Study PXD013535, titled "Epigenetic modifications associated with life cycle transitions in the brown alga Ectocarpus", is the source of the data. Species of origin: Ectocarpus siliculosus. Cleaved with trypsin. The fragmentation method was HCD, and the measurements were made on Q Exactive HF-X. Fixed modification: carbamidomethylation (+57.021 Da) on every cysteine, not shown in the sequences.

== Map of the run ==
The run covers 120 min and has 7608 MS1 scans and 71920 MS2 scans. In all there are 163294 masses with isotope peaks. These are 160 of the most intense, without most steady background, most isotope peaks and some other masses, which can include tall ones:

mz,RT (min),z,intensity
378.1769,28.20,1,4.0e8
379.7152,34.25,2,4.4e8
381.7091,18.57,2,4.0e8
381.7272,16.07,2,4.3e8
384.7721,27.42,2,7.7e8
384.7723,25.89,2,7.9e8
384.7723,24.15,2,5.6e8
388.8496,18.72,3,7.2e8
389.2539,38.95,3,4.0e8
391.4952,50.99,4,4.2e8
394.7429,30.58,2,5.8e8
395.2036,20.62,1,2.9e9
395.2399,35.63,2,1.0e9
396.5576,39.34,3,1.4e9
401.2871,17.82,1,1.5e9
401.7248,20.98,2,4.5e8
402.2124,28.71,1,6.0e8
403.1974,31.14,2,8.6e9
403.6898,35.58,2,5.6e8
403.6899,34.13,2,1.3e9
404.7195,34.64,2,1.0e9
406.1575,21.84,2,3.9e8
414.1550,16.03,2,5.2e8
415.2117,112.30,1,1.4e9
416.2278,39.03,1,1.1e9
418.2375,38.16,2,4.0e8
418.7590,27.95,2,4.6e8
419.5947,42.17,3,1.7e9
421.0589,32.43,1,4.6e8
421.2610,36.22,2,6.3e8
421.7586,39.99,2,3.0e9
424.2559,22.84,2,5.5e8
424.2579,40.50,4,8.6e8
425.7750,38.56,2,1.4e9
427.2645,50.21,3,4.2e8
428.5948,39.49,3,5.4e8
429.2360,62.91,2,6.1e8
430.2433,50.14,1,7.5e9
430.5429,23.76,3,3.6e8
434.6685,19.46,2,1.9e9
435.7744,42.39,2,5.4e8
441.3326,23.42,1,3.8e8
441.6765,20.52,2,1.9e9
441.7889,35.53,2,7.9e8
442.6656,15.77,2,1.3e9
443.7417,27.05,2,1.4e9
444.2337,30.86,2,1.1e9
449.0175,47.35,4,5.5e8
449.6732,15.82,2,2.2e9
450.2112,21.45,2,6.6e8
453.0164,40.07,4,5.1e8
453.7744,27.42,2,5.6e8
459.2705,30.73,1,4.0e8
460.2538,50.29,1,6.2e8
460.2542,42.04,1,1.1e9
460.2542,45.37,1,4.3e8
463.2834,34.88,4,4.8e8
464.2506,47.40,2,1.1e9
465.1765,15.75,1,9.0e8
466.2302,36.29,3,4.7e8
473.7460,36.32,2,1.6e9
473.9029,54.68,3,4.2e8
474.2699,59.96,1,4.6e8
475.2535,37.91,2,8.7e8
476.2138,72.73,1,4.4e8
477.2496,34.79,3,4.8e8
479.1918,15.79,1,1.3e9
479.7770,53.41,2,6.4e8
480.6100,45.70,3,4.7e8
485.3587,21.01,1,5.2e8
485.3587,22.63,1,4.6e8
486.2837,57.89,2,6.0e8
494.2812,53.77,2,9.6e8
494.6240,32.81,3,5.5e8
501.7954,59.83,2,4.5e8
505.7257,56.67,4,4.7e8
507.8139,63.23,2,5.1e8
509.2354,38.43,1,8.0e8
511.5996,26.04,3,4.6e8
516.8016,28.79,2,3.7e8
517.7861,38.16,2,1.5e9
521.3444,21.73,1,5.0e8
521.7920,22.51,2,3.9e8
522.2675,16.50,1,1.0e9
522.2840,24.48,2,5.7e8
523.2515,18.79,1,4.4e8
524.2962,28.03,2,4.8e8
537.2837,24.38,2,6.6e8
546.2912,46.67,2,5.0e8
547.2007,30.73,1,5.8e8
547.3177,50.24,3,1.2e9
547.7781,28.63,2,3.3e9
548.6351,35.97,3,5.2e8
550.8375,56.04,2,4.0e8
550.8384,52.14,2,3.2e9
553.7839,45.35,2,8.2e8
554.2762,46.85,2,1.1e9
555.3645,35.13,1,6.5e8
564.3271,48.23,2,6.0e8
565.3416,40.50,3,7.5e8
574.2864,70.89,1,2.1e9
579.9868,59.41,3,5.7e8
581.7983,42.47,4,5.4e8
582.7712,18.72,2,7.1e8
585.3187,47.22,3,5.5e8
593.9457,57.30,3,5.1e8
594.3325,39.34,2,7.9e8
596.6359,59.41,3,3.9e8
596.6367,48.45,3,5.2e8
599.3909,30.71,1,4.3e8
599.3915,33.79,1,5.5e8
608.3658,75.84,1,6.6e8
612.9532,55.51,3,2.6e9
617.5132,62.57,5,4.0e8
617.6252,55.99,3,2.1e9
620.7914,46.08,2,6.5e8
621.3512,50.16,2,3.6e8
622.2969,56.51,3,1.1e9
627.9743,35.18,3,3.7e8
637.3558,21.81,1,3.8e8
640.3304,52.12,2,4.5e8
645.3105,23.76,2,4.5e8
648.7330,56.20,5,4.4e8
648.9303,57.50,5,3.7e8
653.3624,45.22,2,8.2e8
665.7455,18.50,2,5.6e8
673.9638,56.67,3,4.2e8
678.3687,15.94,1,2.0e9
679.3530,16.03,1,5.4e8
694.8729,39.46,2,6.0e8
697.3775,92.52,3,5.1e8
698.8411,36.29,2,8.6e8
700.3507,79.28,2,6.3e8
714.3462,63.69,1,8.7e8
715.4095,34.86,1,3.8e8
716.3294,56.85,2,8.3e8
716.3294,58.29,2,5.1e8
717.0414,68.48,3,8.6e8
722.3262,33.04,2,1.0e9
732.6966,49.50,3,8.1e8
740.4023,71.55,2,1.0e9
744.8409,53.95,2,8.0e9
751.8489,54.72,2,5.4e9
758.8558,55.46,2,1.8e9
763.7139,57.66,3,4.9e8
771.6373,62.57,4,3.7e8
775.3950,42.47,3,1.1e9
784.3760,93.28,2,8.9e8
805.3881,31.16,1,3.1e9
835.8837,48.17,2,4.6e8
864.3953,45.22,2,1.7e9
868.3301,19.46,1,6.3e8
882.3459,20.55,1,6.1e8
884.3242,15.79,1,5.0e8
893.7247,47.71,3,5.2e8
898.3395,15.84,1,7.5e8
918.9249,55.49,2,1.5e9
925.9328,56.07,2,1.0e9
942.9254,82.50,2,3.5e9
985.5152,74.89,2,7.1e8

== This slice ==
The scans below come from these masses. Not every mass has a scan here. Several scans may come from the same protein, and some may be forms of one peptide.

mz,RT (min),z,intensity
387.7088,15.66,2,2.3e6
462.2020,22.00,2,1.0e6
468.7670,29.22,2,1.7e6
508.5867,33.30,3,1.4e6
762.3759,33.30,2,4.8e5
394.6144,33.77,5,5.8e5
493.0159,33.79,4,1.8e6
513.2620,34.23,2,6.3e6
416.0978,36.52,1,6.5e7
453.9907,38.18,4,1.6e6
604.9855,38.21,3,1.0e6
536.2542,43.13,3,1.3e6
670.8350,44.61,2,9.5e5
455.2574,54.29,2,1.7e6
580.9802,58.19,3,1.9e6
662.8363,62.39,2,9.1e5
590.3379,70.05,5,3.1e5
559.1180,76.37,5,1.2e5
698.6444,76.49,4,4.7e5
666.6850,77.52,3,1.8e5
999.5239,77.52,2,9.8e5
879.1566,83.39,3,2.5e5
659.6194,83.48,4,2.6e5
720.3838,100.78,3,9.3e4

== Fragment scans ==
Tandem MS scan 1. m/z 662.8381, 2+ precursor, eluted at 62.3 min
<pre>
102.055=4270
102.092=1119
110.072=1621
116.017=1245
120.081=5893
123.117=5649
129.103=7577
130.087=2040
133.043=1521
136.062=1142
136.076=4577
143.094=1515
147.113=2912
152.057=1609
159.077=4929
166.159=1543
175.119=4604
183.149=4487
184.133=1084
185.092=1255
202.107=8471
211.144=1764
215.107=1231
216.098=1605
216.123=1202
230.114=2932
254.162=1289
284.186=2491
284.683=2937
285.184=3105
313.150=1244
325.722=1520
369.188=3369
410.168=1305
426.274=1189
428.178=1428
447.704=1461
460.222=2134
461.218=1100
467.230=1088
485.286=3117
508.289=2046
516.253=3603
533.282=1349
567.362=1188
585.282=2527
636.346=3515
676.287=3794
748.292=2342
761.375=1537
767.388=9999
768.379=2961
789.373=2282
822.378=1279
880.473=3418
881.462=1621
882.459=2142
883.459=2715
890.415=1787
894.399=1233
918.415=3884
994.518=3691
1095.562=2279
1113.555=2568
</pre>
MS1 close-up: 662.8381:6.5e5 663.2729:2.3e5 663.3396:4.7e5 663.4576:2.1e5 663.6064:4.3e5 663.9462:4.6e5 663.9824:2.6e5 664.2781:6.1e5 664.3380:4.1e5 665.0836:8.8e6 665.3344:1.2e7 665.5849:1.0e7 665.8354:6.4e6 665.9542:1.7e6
Ion assignments:
120.081  imm(F)
159.077  b2
175.119  y1
230.114  b3
313.150  b4-H2O
428.178  b5-NH3
460.222  internal TNIM
508.289  y4
636.346  y5
767.388  y6
880.473  y7
994.518  y8
1095.562  y9
Possible sequences:
1. TGATNIMQSFVR [secure, 99%]
From: L-type lectin-like domain-containing protein (Esi_0025_0050, D7FTE2)

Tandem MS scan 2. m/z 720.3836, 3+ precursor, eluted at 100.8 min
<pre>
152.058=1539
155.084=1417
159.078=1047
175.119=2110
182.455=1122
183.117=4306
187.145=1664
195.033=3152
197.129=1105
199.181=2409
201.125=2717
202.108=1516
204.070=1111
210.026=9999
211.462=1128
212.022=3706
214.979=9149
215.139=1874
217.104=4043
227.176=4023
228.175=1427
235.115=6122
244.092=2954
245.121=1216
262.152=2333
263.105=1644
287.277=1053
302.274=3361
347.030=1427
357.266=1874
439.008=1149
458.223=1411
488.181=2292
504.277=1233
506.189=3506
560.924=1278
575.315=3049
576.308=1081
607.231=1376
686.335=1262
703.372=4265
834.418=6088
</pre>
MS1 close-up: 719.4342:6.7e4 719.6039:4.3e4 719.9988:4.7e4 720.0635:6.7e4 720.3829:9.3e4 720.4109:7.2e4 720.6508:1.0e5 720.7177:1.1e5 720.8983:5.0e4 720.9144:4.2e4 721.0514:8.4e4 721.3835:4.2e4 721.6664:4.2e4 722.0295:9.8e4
Ion assignments:
175.119  y1
199.181  a2
227.176  b2
245.121  y2-NH3
262.152  y2
504.277  y4
575.315  y5
703.372  y6
834.418  y7
Possible sequences:
1. LLLLEENLSNSVMQALESR [probable, 90%]
From: L-type lectin-like domain-containing protein (Esi_0025_0050, D7FTE2)

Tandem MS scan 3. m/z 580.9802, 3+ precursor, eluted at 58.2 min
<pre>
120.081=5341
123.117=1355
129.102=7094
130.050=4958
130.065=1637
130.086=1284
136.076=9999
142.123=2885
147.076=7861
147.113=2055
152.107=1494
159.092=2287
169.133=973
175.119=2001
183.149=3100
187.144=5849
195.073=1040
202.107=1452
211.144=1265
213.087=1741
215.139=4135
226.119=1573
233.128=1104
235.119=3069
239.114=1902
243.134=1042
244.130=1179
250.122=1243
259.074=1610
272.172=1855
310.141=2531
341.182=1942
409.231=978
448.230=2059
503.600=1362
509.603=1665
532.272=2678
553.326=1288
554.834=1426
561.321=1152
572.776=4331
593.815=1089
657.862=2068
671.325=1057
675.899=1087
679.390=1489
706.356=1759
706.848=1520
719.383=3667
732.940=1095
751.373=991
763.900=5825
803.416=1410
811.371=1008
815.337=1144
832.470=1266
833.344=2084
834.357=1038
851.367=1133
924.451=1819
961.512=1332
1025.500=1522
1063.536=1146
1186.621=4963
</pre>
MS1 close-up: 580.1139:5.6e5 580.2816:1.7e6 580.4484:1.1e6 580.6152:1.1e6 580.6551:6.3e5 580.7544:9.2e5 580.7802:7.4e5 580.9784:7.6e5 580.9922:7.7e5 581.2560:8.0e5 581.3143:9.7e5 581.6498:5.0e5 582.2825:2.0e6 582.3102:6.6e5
Ion assignments:
159.092  imm(W)
175.119  y1
187.144  a2
215.139  b2
341.182  internal PDK
448.230  y3
509.603  y13³⁺
593.815  y10²⁺
657.862  y11²⁺
719.383  y6
763.900  y13²⁺
832.470  y7
961.512  y8
1186.621  y10
Possible sequences:
1. LTPDKPQELGTLWSR [secure, 99%]
From: L-type lectin-like domain-containing protein (Esi_0025_0050, D7FTE2)

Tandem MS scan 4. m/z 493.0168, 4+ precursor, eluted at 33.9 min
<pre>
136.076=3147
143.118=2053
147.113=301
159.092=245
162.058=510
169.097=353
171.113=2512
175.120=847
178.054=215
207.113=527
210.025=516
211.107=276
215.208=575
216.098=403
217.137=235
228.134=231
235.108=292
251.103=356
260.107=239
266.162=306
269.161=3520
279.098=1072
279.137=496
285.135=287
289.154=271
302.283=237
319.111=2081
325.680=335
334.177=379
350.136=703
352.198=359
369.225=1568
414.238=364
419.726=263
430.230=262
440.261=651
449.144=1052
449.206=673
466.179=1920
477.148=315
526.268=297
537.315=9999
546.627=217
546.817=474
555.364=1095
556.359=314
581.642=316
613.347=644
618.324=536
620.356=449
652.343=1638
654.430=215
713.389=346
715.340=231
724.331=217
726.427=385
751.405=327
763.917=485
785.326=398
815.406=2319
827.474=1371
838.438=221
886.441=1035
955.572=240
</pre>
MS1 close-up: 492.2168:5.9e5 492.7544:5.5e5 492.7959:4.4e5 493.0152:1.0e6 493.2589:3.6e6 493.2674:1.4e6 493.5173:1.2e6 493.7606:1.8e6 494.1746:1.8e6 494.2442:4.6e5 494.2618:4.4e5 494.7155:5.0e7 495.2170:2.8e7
Ion assignments:
159.092  imm(W)
175.120  y1
211.107  b2-NH3
228.134  b2
414.238  y7²⁺
526.268  b5-H2O
546.817  y9²⁺
620.356  y10²⁺
713.389  y11²⁺
763.917  y12²⁺
827.474  y7
955.572  y8
Possible sequences:
1. VQSQTWFHKPENALKR [probable, 90%]
From: Eukaryotic translation initiation factor 3 subunit A (EIF3a, D7FZL6)

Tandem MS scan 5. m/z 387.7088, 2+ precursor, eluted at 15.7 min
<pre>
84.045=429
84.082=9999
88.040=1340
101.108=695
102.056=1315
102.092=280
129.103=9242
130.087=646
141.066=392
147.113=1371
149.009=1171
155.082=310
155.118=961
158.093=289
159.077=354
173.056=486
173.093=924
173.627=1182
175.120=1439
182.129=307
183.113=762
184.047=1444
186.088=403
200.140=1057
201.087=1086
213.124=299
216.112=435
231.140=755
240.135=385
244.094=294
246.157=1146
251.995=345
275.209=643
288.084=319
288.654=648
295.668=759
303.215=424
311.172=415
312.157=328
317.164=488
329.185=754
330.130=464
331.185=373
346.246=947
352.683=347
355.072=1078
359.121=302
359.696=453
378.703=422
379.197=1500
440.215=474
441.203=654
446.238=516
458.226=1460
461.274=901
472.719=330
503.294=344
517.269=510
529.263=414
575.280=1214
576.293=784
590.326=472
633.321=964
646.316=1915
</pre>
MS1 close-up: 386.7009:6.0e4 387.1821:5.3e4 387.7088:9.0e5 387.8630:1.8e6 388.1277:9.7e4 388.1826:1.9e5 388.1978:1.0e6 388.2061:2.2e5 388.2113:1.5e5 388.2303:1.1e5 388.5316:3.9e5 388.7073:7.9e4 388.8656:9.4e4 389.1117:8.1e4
Ion assignments:
84.045  imm(E-H2O)
84.082  imm(K-NH3)
101.108  a1
102.056  imm(E)
158.093  y1-NH3
175.120  y1
182.129  b2-H2O
183.113  b2-NH3
200.140  b2
246.157  y2
311.172  b3-H2O
312.157  b3-NH3
329.185  b3
330.130  internal AEE
378.703  precursor-H2O²⁺
379.197  precursor-NH3²⁺
440.215  b4-H2O
441.203  b4-NH3
446.238  y4
458.226  b4
529.263  b5
575.280  y5
646.316  y6
Possible sequences:
1. KAEEAAR [probable, 90%]
2. KAEAEAR [outside chance, 10%]
Different peptides fit this precursor.
From: Eukaryotic translation initiation factor 3 subunit A (EIF3a, D7FZL6)

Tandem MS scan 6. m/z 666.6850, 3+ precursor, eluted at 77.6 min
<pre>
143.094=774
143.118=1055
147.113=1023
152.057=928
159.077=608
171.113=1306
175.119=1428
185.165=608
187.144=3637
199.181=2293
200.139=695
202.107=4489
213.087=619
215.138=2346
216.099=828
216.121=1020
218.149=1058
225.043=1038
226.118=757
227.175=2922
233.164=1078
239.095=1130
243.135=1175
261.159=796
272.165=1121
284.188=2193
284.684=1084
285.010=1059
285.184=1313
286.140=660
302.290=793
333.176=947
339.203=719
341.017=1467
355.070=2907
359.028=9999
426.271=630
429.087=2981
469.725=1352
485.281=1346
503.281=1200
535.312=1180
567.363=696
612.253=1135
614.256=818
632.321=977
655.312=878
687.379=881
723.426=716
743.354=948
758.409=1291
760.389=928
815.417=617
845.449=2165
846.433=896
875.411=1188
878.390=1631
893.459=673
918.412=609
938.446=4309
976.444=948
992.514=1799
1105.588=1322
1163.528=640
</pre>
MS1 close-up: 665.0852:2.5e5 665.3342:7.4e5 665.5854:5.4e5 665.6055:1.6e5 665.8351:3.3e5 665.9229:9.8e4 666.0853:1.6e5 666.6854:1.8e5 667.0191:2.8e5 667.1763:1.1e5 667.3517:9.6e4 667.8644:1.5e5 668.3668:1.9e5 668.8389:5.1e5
Ion assignments:
147.113  y1
187.144  a2
200.139  y2-H2O
215.138  b2
218.149  y2
226.118  internal GPA
243.135  y5-H2O²⁺
272.165  b3
286.140  internal GLD
333.176  y3
339.203  internal IGPA
503.281  y5
632.321  y6
723.426  b8
743.354  y7-NH3
760.389  y7
815.417  y16²⁺
875.411  y8
976.444  y9
Possible sequences:
1. TIGPALIGLDATDQEGIDAK [secure, 99%]
From: phosphopyruvate hydratase (Esi_0349_0004, D7FYQ9)

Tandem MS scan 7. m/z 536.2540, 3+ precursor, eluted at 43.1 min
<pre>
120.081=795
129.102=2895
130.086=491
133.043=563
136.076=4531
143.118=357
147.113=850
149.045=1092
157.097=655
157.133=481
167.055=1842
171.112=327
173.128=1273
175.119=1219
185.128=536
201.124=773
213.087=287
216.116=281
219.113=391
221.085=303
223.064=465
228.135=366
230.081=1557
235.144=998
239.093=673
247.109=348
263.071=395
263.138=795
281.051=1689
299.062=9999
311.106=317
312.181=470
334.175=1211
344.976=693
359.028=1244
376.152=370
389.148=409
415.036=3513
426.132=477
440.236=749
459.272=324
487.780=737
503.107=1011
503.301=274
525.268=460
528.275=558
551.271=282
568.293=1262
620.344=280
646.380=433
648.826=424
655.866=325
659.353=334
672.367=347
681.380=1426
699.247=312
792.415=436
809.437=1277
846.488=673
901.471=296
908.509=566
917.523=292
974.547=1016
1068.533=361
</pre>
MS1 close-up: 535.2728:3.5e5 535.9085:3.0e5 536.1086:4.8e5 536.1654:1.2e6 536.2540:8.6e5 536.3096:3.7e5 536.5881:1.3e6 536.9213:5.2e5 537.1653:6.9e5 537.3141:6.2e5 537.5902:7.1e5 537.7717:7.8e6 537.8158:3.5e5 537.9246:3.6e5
Ion assignments:
133.043  imm(C(cam))
136.076  imm(Y)
175.119  y1
247.109  b2-CH4SO
311.106  b2
312.181  y2
376.152  internal M[Oxidation]DL
389.148  internal DLC
426.132  b3
440.236  y3
551.271  y4-NH3
568.293  y4
648.826  y10²⁺
681.380  y5
699.247  b5
792.415  y6-NH3
809.437  y6
908.509  y7
1068.533  y8
Possible sequences:
1. YM[Oxidation]DLCVQLQQHR [secure, 99%]
From: Eukaryotic translation initiation factor 3 subunit A (EIF3a, D7FZL6)

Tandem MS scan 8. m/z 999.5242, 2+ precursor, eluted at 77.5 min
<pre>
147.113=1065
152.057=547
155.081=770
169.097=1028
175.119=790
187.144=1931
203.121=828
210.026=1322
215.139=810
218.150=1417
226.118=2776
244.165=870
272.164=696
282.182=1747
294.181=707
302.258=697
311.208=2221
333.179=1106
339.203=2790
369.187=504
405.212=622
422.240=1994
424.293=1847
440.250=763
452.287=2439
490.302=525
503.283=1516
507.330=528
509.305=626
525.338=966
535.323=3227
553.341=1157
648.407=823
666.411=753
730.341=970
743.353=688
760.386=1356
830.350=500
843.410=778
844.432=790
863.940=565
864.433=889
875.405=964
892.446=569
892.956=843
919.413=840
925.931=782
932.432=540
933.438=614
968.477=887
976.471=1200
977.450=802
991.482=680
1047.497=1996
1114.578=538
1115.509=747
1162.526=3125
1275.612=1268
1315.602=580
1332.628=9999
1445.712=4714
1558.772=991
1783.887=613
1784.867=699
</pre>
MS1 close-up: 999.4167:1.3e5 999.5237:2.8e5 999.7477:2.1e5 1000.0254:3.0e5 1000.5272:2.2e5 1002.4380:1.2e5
The same neutral mass as scan 6, in a different charge state and at about the same time. Recurring here: that scan's b2, b3, y1, y2, y3, y5, y7 and y8.
Ion assignments:
147.113  y1
155.081  internal GP
169.097  internal PA
187.144  a2
215.139  b2
218.150  y2
226.118  internal GPA
244.165  a3
272.164  b3
282.182  internal PAL
333.179  y3
339.203  internal IGPA
422.240  b5-H2O
440.250  b5
452.287  internal PALIG
503.283  y5
525.338  a6
535.323  b6-H2O
553.341  b6
648.407  b7-H2O
666.411  b7
743.353  y7-NH3
760.386  y7
863.940  y17²⁺
864.433  y17²⁺+i
875.405  y8
892.446  y18²⁺
976.471  y9
1047.497  y10
1162.526  y11
1275.612  y12
1315.602  y13-NH3
1332.628  y13
1445.712  y14
1558.772  y15
1783.887  y18
Possible sequences:
1. TIGPALIGLDATDQEGIDAK [secure, 99%]
From: phosphopyruvate hydratase (Esi_0349_0004, D7FYQ9)

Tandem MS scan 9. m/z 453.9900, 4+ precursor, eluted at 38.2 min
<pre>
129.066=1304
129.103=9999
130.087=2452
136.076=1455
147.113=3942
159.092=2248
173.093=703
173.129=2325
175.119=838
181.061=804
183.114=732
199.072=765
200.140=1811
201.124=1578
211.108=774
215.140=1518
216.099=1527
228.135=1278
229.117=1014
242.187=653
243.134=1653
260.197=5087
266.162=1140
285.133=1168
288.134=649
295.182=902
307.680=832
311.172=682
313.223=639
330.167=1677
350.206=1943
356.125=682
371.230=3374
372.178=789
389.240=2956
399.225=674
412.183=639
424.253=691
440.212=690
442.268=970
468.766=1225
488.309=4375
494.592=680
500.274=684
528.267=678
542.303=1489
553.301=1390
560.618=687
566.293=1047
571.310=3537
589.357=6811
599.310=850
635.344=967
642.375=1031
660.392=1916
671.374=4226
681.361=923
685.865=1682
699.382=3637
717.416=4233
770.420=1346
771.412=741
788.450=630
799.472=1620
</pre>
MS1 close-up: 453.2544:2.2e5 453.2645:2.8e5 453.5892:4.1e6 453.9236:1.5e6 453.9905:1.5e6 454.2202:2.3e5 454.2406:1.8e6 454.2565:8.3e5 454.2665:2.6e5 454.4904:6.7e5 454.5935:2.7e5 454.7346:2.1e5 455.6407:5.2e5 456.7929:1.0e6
Compared with scan 4, this peptide measures about 156.11 Da lighter. Recurring here: scan 4's b2. Moved by the same mass, divided by the ion's charge: scan 4's y7 to 671.374 (y6 here), y8 to 799.472 (y7 here), y9²⁺ to 468.766 (y8²⁺ here), y10²⁺ to 542.303 (y9²⁺ here), y11²⁺ to 635.344 (y10²⁺ here).
Ion assignments:
129.103  y1-H2O
130.087  y1-NH3
147.113  y1
159.092  imm(W)
200.140  a2
211.108  b2-NH3
228.135  b2
242.187  y2-H2O
260.197  y2
313.223  y3-H2O
412.183  internal PENA
468.766  y8²⁺
542.303  y9²⁺
599.310  internal WFHK
635.344  y10²⁺
671.374  y6
685.865  y11²⁺
799.472  y7
Possible sequences:
1. VQSQTWFHKPENALK [secure, 99%]
From: Eukaryotic translation initiation factor 3 subunit A (EIF3a, D7FZL6)

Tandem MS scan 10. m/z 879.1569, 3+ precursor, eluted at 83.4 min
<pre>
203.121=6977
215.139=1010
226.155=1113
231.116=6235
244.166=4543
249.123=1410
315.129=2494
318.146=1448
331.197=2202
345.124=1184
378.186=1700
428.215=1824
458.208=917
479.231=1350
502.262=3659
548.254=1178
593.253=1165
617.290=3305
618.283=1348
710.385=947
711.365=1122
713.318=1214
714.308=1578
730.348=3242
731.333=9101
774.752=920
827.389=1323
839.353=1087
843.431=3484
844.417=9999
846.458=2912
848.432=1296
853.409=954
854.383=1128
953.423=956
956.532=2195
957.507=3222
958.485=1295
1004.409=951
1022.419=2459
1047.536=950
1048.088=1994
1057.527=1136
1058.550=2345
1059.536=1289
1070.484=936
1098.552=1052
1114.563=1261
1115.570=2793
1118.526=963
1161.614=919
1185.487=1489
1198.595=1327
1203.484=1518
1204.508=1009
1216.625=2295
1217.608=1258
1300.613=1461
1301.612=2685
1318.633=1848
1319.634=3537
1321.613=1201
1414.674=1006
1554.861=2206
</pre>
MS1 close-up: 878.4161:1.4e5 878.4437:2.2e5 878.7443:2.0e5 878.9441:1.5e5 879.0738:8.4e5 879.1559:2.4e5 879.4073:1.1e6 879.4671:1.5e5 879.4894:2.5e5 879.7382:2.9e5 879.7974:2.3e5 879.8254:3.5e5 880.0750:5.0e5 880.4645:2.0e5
Ion assignments:
315.129  b3
428.215  b4
710.385  y6
1048.088  y19²⁺
1161.614  b11-NH3
1554.861  y14
Possible sequences:
1. ANELIAINNKPAALELLHSVFTTR [uncertain, 60%]
From: Eukaryotic translation initiation factor 3 subunit A (EIF3a, D7FZL6), if the peptide is right

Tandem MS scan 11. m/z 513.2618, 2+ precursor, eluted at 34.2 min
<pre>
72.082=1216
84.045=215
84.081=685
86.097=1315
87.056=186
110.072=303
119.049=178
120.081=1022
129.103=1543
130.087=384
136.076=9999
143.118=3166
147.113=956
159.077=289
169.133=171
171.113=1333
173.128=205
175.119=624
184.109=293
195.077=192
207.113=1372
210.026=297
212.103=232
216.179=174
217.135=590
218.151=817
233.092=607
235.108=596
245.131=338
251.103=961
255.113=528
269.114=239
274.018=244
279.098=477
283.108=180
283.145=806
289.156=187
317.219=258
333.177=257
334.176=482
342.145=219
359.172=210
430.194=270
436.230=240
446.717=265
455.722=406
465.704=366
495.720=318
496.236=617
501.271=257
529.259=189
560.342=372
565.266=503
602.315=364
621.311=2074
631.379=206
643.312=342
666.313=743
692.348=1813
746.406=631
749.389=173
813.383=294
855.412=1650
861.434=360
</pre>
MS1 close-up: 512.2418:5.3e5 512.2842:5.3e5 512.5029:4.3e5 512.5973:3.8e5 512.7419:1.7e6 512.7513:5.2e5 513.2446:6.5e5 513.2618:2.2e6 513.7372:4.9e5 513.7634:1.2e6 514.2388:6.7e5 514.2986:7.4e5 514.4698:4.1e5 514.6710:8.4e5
Ion assignments:
72.082  imm(V)
84.045  imm(Q-NH3)
87.056  imm(N)
120.081  imm(F)
136.076  imm(Y)
143.118  a2
171.113  b2
175.119  y1
207.113  internal YA-CO
235.108  internal YA
334.176  b3
436.230  y3
621.311  y5
692.348  y6
855.412  y7
Possible sequences:
1. AVYAGQNFR [secure, 99%]
From: phosphopyruvate hydratase (Esi_0349_0004, D7FYQ9)

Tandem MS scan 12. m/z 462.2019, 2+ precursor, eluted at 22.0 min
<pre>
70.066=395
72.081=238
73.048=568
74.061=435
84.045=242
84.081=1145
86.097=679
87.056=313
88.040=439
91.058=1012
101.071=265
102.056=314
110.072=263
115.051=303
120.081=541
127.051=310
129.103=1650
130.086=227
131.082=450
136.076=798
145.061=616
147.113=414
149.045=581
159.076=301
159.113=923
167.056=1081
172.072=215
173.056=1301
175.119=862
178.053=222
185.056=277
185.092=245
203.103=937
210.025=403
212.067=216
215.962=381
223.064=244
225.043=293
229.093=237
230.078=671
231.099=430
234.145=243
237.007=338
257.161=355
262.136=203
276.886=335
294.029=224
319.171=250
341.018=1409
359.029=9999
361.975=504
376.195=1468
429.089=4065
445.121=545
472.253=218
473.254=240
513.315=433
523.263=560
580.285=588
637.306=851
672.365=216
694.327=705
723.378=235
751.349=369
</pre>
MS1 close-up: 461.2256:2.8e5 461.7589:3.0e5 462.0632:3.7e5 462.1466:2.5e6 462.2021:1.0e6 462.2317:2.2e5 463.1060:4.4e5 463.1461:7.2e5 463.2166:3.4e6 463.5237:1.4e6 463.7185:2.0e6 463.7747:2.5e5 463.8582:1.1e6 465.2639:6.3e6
Ion assignments:
88.040  a1
120.081  imm(F)
145.061  a2
172.072  internal GGG
173.056  b2
175.119  y1
212.067  b3-H2O
229.093  internal GGGG
230.078  b3
262.136  y5²⁺
319.171  y3
376.195  y4
523.263  y5
580.285  y6
637.306  y7
694.327  y8
751.349  y9
Possible sequences:
1. DGGGGGFGGSR [secure, 99%]
From: Eukaryotic translation initiation factor 3 subunit A (EIF3a, D7FZL6)

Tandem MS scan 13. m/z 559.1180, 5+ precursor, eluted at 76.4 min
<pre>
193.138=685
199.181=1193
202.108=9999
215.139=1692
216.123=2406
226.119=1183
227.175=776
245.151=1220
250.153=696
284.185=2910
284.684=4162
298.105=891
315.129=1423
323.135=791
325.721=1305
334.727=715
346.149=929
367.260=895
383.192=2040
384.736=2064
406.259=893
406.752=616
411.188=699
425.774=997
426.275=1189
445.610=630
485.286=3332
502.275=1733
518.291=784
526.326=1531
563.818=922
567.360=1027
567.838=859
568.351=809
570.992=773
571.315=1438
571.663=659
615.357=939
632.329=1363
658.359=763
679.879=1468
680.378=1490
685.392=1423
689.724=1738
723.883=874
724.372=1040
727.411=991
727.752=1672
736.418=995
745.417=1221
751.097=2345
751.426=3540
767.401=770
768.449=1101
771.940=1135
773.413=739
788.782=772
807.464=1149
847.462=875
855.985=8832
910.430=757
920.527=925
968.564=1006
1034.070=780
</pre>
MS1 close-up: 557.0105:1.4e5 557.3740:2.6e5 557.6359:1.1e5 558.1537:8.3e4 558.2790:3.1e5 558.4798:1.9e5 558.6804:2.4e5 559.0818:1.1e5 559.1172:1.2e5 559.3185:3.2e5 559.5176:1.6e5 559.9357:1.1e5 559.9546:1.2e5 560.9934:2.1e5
Ion assignments:
298.105  b3-NH3
315.129  b3
411.188  b4-NH3
502.275  y8²⁺
570.992  y15³⁺
615.357  y10²⁺
679.879  y11²⁺
680.378  y5
689.724  y18³⁺
727.411  y19³⁺
727.752  y19³⁺+i
736.418  y12²⁺
751.097  y20³⁺
751.426  y20³⁺+i
771.940  y13²⁺
773.413  b15-NH3²⁺
788.782  y21³⁺
807.464  y14²⁺
847.462  y15-NH3²⁺
855.985  y15²⁺
1034.070  y18²⁺
Possible sequences:
1. ANELIAINNKPAALELLHSVFTTRR [secure, 99%]
From: Eukaryotic translation initiation factor 3 subunit A (EIF3a, D7FZL6)

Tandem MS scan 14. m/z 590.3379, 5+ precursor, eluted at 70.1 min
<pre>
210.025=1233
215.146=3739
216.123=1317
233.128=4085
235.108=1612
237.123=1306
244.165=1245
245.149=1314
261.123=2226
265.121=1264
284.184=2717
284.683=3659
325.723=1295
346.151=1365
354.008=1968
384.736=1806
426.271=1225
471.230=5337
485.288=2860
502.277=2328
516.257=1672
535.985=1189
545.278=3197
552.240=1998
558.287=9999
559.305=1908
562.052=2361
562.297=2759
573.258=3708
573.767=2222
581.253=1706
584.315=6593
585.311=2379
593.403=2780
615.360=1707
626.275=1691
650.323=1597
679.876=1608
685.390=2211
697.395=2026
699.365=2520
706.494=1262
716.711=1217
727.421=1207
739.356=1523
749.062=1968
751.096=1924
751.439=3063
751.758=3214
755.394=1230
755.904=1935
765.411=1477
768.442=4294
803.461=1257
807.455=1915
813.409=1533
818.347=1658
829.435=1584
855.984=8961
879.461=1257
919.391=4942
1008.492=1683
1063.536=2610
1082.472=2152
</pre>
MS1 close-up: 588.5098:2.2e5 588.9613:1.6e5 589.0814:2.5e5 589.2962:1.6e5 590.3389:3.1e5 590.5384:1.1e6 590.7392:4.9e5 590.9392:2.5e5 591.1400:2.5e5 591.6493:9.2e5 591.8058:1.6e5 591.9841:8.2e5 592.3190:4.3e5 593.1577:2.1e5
Against scan 13, the neutral mass is about 156.10 Da heavier. Shared peaks include that scan's y8²⁺, y10²⁺, y11²⁺, y14²⁺, y15²⁺, y19³⁺ and y20³⁺. Moved by the same mass: scan 13's b3 to 471.230 (b4 here).
Ion assignments:
471.230  b4
502.277  y8²⁺
584.315  b5
615.360  y10²⁺
679.876  y11²⁺
697.395  b6
727.421  y19³⁺
751.096  y20³⁺
768.442  b7
807.455  y14²⁺
855.984  y15²⁺
Possible sequences:
1. RANELIAINNKPAALELLHSVFTTRR [probable, 90%]
From: Eukaryotic translation initiation factor 3 subunit A (EIF3a, D7FZL6)

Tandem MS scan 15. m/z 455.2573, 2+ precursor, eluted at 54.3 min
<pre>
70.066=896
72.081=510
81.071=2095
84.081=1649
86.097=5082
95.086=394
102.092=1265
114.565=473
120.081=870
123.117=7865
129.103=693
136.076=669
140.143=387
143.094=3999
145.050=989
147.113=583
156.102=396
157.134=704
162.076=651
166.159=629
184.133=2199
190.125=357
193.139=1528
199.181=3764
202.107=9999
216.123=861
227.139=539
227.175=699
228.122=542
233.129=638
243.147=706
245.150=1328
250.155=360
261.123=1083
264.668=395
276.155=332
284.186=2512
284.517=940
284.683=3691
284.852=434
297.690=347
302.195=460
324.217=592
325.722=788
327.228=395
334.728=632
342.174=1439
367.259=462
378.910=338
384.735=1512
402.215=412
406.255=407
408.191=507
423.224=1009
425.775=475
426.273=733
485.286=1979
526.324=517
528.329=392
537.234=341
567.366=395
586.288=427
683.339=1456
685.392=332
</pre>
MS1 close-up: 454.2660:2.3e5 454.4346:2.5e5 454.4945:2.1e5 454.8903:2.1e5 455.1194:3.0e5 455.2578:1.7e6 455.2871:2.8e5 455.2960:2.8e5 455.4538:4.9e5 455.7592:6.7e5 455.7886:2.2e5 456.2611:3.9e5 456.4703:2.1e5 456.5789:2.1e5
Ion assignments:
70.066  imm(P)
84.081  imm(K-NH3)
86.097  imm(L/I)
120.081  imm(F)
129.103  y1-H2O
136.076  imm(Y)
147.113  y1
199.181  a2
227.175  b2
276.155  y2
342.174  y5²⁺
408.191  internal PYF
423.224  y3
537.234  internal PYFE
586.288  y4
683.339  y5
Possible sequences:
1. IIPYFEK [secure, 98%]
From: L-type lectin-like domain-containing protein (Esi_0025_0050, D7FTE2)

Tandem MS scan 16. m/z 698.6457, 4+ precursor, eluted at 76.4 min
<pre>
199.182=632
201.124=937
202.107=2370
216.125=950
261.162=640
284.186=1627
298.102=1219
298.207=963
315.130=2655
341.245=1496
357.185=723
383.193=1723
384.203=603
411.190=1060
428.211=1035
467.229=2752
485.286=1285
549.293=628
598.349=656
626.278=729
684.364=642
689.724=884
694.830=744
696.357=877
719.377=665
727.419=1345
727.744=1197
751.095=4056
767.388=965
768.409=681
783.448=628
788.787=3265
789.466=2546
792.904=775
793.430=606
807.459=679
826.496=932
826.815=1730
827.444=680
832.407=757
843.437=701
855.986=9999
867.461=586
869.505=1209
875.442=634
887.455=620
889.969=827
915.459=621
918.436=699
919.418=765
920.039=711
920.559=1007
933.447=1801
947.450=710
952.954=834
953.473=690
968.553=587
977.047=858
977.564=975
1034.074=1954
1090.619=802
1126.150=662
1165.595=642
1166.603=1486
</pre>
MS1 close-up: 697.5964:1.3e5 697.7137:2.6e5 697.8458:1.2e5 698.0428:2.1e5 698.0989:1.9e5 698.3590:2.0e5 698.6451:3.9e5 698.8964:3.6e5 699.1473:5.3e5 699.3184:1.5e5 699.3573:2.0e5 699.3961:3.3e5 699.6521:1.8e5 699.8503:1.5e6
Same neutral mass as scan 13, at another charge and at about the same time. The peaks in common include scan 13's b3, y14²⁺, y15²⁺, y18²⁺, y18³⁺, y19³⁺, y20³⁺ and y21³⁺.
Ion assignments:
298.102  b3-NH3
315.130  b3
411.190  b4-NH3
428.211  b4
689.724  y18³⁺
727.419  y19³⁺
751.095  y20³⁺
788.787  y21³⁺
807.459  y14²⁺
826.496  y22³⁺
855.986  y15²⁺
869.505  y23³⁺
920.039  y16²⁺
968.553  y17-NH3²⁺
977.047  y17²⁺
1034.074  y18²⁺
1090.619  y19²⁺
1126.150  y20²⁺
Possible sequences:
1. ANELIAINNKPAALELLHSVFTTRR [probable, 90%]
From: Eukaryotic translation initiation factor 3 subunit A (EIF3a, D7FZL6)

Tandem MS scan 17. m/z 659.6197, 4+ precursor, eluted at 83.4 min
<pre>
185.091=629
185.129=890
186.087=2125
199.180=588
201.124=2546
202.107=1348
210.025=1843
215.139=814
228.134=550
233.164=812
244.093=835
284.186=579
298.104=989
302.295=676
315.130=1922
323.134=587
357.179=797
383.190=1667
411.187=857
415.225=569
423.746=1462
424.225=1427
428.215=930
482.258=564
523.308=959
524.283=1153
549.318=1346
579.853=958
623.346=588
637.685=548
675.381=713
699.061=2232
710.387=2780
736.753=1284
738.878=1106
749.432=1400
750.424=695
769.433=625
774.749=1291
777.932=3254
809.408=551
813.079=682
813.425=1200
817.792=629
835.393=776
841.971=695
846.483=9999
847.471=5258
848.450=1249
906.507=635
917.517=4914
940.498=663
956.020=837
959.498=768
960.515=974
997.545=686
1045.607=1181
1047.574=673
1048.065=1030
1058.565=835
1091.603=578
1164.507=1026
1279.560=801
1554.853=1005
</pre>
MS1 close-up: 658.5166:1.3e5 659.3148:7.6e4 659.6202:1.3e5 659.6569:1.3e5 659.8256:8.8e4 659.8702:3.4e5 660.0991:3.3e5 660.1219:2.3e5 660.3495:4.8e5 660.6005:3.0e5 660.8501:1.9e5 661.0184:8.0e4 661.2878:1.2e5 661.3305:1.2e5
Compared with scan 13, the neutral mass is about 156.10 Da lighter. Shared peaks include that scan's b3. Shifted by that mass, divided by the ion's charge: scan 13's y5 to 524.283 (y4 here), y8²⁺ to 424.225 (y7²⁺ here), y15²⁺ to 777.932 (y14²⁺ here), y18²⁺ to 956.020 (y17²⁺ here), y18³⁺ to 637.685 (y17³⁺ here).
Ion assignments:
186.087  b2
298.104  b3-NH3
315.130  b3
357.179  internal NEL
411.187  b4-NH3
415.225  y7-H2O²⁺
424.225  y7²⁺
428.215  b4
482.258  internal PAALE
524.283  y4
623.346  y5
637.685  y17³⁺
675.381  y18³⁺
699.061  y19³⁺
710.387  y6
736.753  y20³⁺
769.433  y14-NH3²⁺
777.932  y14²⁺
841.971  y15²⁺
956.020  y17²⁺
960.515  y8
1047.574  b20-H2O²⁺
1048.065  b20-NH3²⁺
1554.853  y14
Possible sequences:
1. ANELIAINNKPAALELLHSVFTTR [secure, 99%]
From: Eukaryotic translation initiation factor 3 subunit A (EIF3a, D7FZL6)
Probable second peptide in the scan: TVDPMTLKEWYDIKAPSIFQVR (4+, m/z 660.10): b2 201.124, y6 749.432, y7 846.483, y8 917.517, y9 1045.607

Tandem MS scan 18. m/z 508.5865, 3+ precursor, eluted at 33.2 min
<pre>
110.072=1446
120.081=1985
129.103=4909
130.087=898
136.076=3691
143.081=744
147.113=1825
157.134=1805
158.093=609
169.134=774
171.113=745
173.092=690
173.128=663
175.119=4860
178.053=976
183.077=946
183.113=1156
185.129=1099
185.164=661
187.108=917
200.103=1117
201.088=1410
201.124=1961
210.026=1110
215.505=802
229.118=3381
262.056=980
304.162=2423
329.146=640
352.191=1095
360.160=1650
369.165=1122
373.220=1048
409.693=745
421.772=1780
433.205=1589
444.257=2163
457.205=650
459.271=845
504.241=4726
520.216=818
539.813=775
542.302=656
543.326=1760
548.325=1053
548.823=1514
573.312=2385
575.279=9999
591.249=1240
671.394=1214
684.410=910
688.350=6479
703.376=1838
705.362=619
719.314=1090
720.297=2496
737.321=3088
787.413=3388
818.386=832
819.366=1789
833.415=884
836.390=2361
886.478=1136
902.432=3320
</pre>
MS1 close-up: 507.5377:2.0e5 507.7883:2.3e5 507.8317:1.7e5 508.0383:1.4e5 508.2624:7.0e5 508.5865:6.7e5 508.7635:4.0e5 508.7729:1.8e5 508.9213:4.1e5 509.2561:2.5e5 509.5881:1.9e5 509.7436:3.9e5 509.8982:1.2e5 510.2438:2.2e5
Ion assignments:
110.072  imm(H)
143.081  internal AA
157.134  internal IA-CO
158.093  y1-NH3
173.092  internal AE-CO
175.119  y1
183.077  b2-NH3
185.129  internal IA
200.103  b2
201.088  internal AE
201.124  internal EV-CO
229.118  internal EV
304.162  y2
329.146  b3
360.160  b7-H2O²⁺
369.165  b7²⁺
409.693  b8-H2O²⁺
433.205  y3
504.241  y4
520.216  b5-NH3
575.279  y5
591.249  b6-NH3
719.314  b7-H2O
720.297  b7-NH3
737.321  b7
818.386  b8-H2O
819.366  b8-NH3
836.390  b8
Possible sequences:
1. QAEHAAEVIAAEER [secure, 99%]
From: Eukaryotic translation initiation factor 3 subunit A (EIF3a, D7FZL6)

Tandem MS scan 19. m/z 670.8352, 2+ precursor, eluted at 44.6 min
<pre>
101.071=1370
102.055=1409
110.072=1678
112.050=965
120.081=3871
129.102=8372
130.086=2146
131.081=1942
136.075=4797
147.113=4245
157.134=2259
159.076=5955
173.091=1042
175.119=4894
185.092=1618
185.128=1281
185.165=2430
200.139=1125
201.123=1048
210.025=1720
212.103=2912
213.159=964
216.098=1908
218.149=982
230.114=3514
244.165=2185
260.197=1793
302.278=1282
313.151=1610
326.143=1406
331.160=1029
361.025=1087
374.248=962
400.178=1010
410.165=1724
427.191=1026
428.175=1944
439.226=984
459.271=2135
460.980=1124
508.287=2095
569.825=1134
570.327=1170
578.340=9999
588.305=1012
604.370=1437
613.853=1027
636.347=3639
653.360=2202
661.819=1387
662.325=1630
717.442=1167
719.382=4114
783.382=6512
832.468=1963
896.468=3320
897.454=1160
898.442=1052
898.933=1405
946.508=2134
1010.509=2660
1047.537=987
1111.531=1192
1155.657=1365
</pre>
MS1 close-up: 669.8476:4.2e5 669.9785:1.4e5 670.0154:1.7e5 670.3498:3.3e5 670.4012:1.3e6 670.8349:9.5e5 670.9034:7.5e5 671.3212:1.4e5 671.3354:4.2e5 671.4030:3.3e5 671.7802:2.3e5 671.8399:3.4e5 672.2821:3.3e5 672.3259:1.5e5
Compared with scan 1, the neutral mass is about 15.99 Da heavier. Shared peaks include scan 1's b2, b3, y1, y4 and y5. Moved by the same mass: scan 1's y6 to 783.382, y7 to 896.468, y8 to 1010.509.
Ion assignments:
101.071  imm(Q)
120.081  imm(F)
131.081  a2
159.076  b2
175.119  y1
212.103  b3-H2O
230.114  b3
313.151  b4-H2O
331.160  b4
427.191  b5-H2O
428.175  b5-NH3
508.287  y4
636.347  y5
662.325  precursor-NH3²⁺
719.382  y6-CH4SO
783.382  y6
832.468  y7-CH4SO
896.468  y7
946.508  y8-CH4SO
1010.509  y8
Possible sequences:
1. TGATNIM[Oxidation]QSFVR [secure, 99%]
From: L-type lectin-like domain-containing protein (Esi_0025_0050, D7FTE2)

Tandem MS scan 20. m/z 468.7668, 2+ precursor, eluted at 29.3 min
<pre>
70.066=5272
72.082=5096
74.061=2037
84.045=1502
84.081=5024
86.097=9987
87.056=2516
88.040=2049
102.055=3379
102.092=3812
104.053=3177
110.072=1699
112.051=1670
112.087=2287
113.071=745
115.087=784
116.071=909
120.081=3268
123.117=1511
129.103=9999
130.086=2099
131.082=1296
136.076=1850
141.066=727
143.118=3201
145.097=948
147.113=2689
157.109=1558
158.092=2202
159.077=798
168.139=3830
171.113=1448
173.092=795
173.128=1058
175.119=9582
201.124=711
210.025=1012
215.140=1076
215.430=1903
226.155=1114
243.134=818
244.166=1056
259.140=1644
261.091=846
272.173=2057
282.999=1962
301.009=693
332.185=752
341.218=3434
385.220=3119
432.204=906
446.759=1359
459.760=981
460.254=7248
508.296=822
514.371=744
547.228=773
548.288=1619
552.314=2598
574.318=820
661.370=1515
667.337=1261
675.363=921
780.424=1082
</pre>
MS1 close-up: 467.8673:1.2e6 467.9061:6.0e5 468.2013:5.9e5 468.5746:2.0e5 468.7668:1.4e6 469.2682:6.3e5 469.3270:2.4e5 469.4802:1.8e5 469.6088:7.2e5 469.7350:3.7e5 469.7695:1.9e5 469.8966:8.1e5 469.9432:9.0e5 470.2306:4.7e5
Ion assignments:
74.061  imm(T)
86.097  imm(L/I)
88.040  imm(D)
112.087  imm(R-NH3)
136.076  imm(Y)
157.109  y1-H2O
158.092  y1-NH3
175.119  y1
259.140  y2-NH3
385.220  b3
459.760  precursor-H2O²⁺
460.254  precursor-NH3²⁺
548.288  b4
552.314  y4
661.370  b5
667.337  y5
780.424  y6
Possible sequences:
1. RLDYITR [secure, 99%]
From: Eukaryotic translation initiation factor 3 subunit A (EIF3a, D7FZL6)

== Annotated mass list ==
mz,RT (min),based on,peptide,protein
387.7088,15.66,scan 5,KAEEAAR,EIF3a
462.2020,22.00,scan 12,DGGGGGFGGSR,EIF3a
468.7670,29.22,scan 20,RLDYITR,EIF3a
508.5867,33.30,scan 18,QAEHAAEVIAAEER,EIF3a
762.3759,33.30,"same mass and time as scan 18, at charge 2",QAEHAAEVIAAEER,EIF3a
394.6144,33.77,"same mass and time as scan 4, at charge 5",VQSQTWFHKPENALKR,EIF3a
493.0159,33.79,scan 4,VQSQTWFHKPENALKR,EIF3a
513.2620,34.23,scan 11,AVYAGQNFR,phosphopyruvate hydratase (D7FYQ9)
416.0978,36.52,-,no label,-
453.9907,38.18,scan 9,VQSQTWFHKPENALK,EIF3a
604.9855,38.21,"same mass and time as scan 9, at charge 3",VQSQTWFHKPENALK,EIF3a
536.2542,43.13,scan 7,YM[Oxidation]DLCVQLQQHR,EIF3a
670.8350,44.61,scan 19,TGATNIM[Oxidation]QSFVR,L-type lectin-like domain-containing protein (D7FTE2)
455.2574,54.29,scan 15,IIPYFEK,L-type lectin-like domain-containing protein (D7FTE2)
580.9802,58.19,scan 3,LTPDKPQELGTLWSR,L-type lectin-like domain-containing protein (D7FTE2)
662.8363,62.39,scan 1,TGATNIMQSFVR,L-type lectin-like domain-containing protein (D7FTE2)
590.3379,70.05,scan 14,RANELIAINNKPAALELLHSVFTTRR,EIF3a
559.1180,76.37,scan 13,ANELIAINNKPAALELLHSVFTTRR,EIF3a
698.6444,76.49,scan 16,ANELIAINNKPAALELLHSVFTTRR,EIF3a
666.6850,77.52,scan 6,TIGPALIGLDATDQEGIDAK,phosphopyruvate hydratase (D7FYQ9)
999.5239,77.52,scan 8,TIGPALIGLDATDQEGIDAK,phosphopyruvate hydratase (D7FYQ9)
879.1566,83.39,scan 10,ANELIAINNKPAALELLHSVFTTR (uncertain),"EIF3a, if the peptide is right"
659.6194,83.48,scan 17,ANELIAINNKPAALELLHSVFTTR,EIF3a
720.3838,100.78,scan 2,LLLLEENLSNSVMQALESR,L-type lectin-like domain-containing protein (D7FTE2)

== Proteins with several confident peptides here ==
- Scans 1, 2, 3, 15 and 19: 4 peptides of L-type lectin-like domain-containing protein (Esi_0025_0050, D7FTE2). These scans cover residues 61-94 and 336-354 of its 431 residues.
- Scans 4, 5, 7, 9, 12, 13, 14, 16, 17, 18 and 20: 10 peptides of Eukaryotic translation initiation factor 3 subunit A (EIF3a, D7FZL6). These scans cover residues 2-42, 57-68, 597-603, 678-684, 770-783 and 1080-1090 of its 1118 residues. Scan 10 may belong here too.
- Scans 6, 8 and 11: 2 peptides of phosphopyruvate hydratase (Esi_0349_0004, D7FYQ9). These scans cover residues 92-111 and 441-449 of its 455 residues.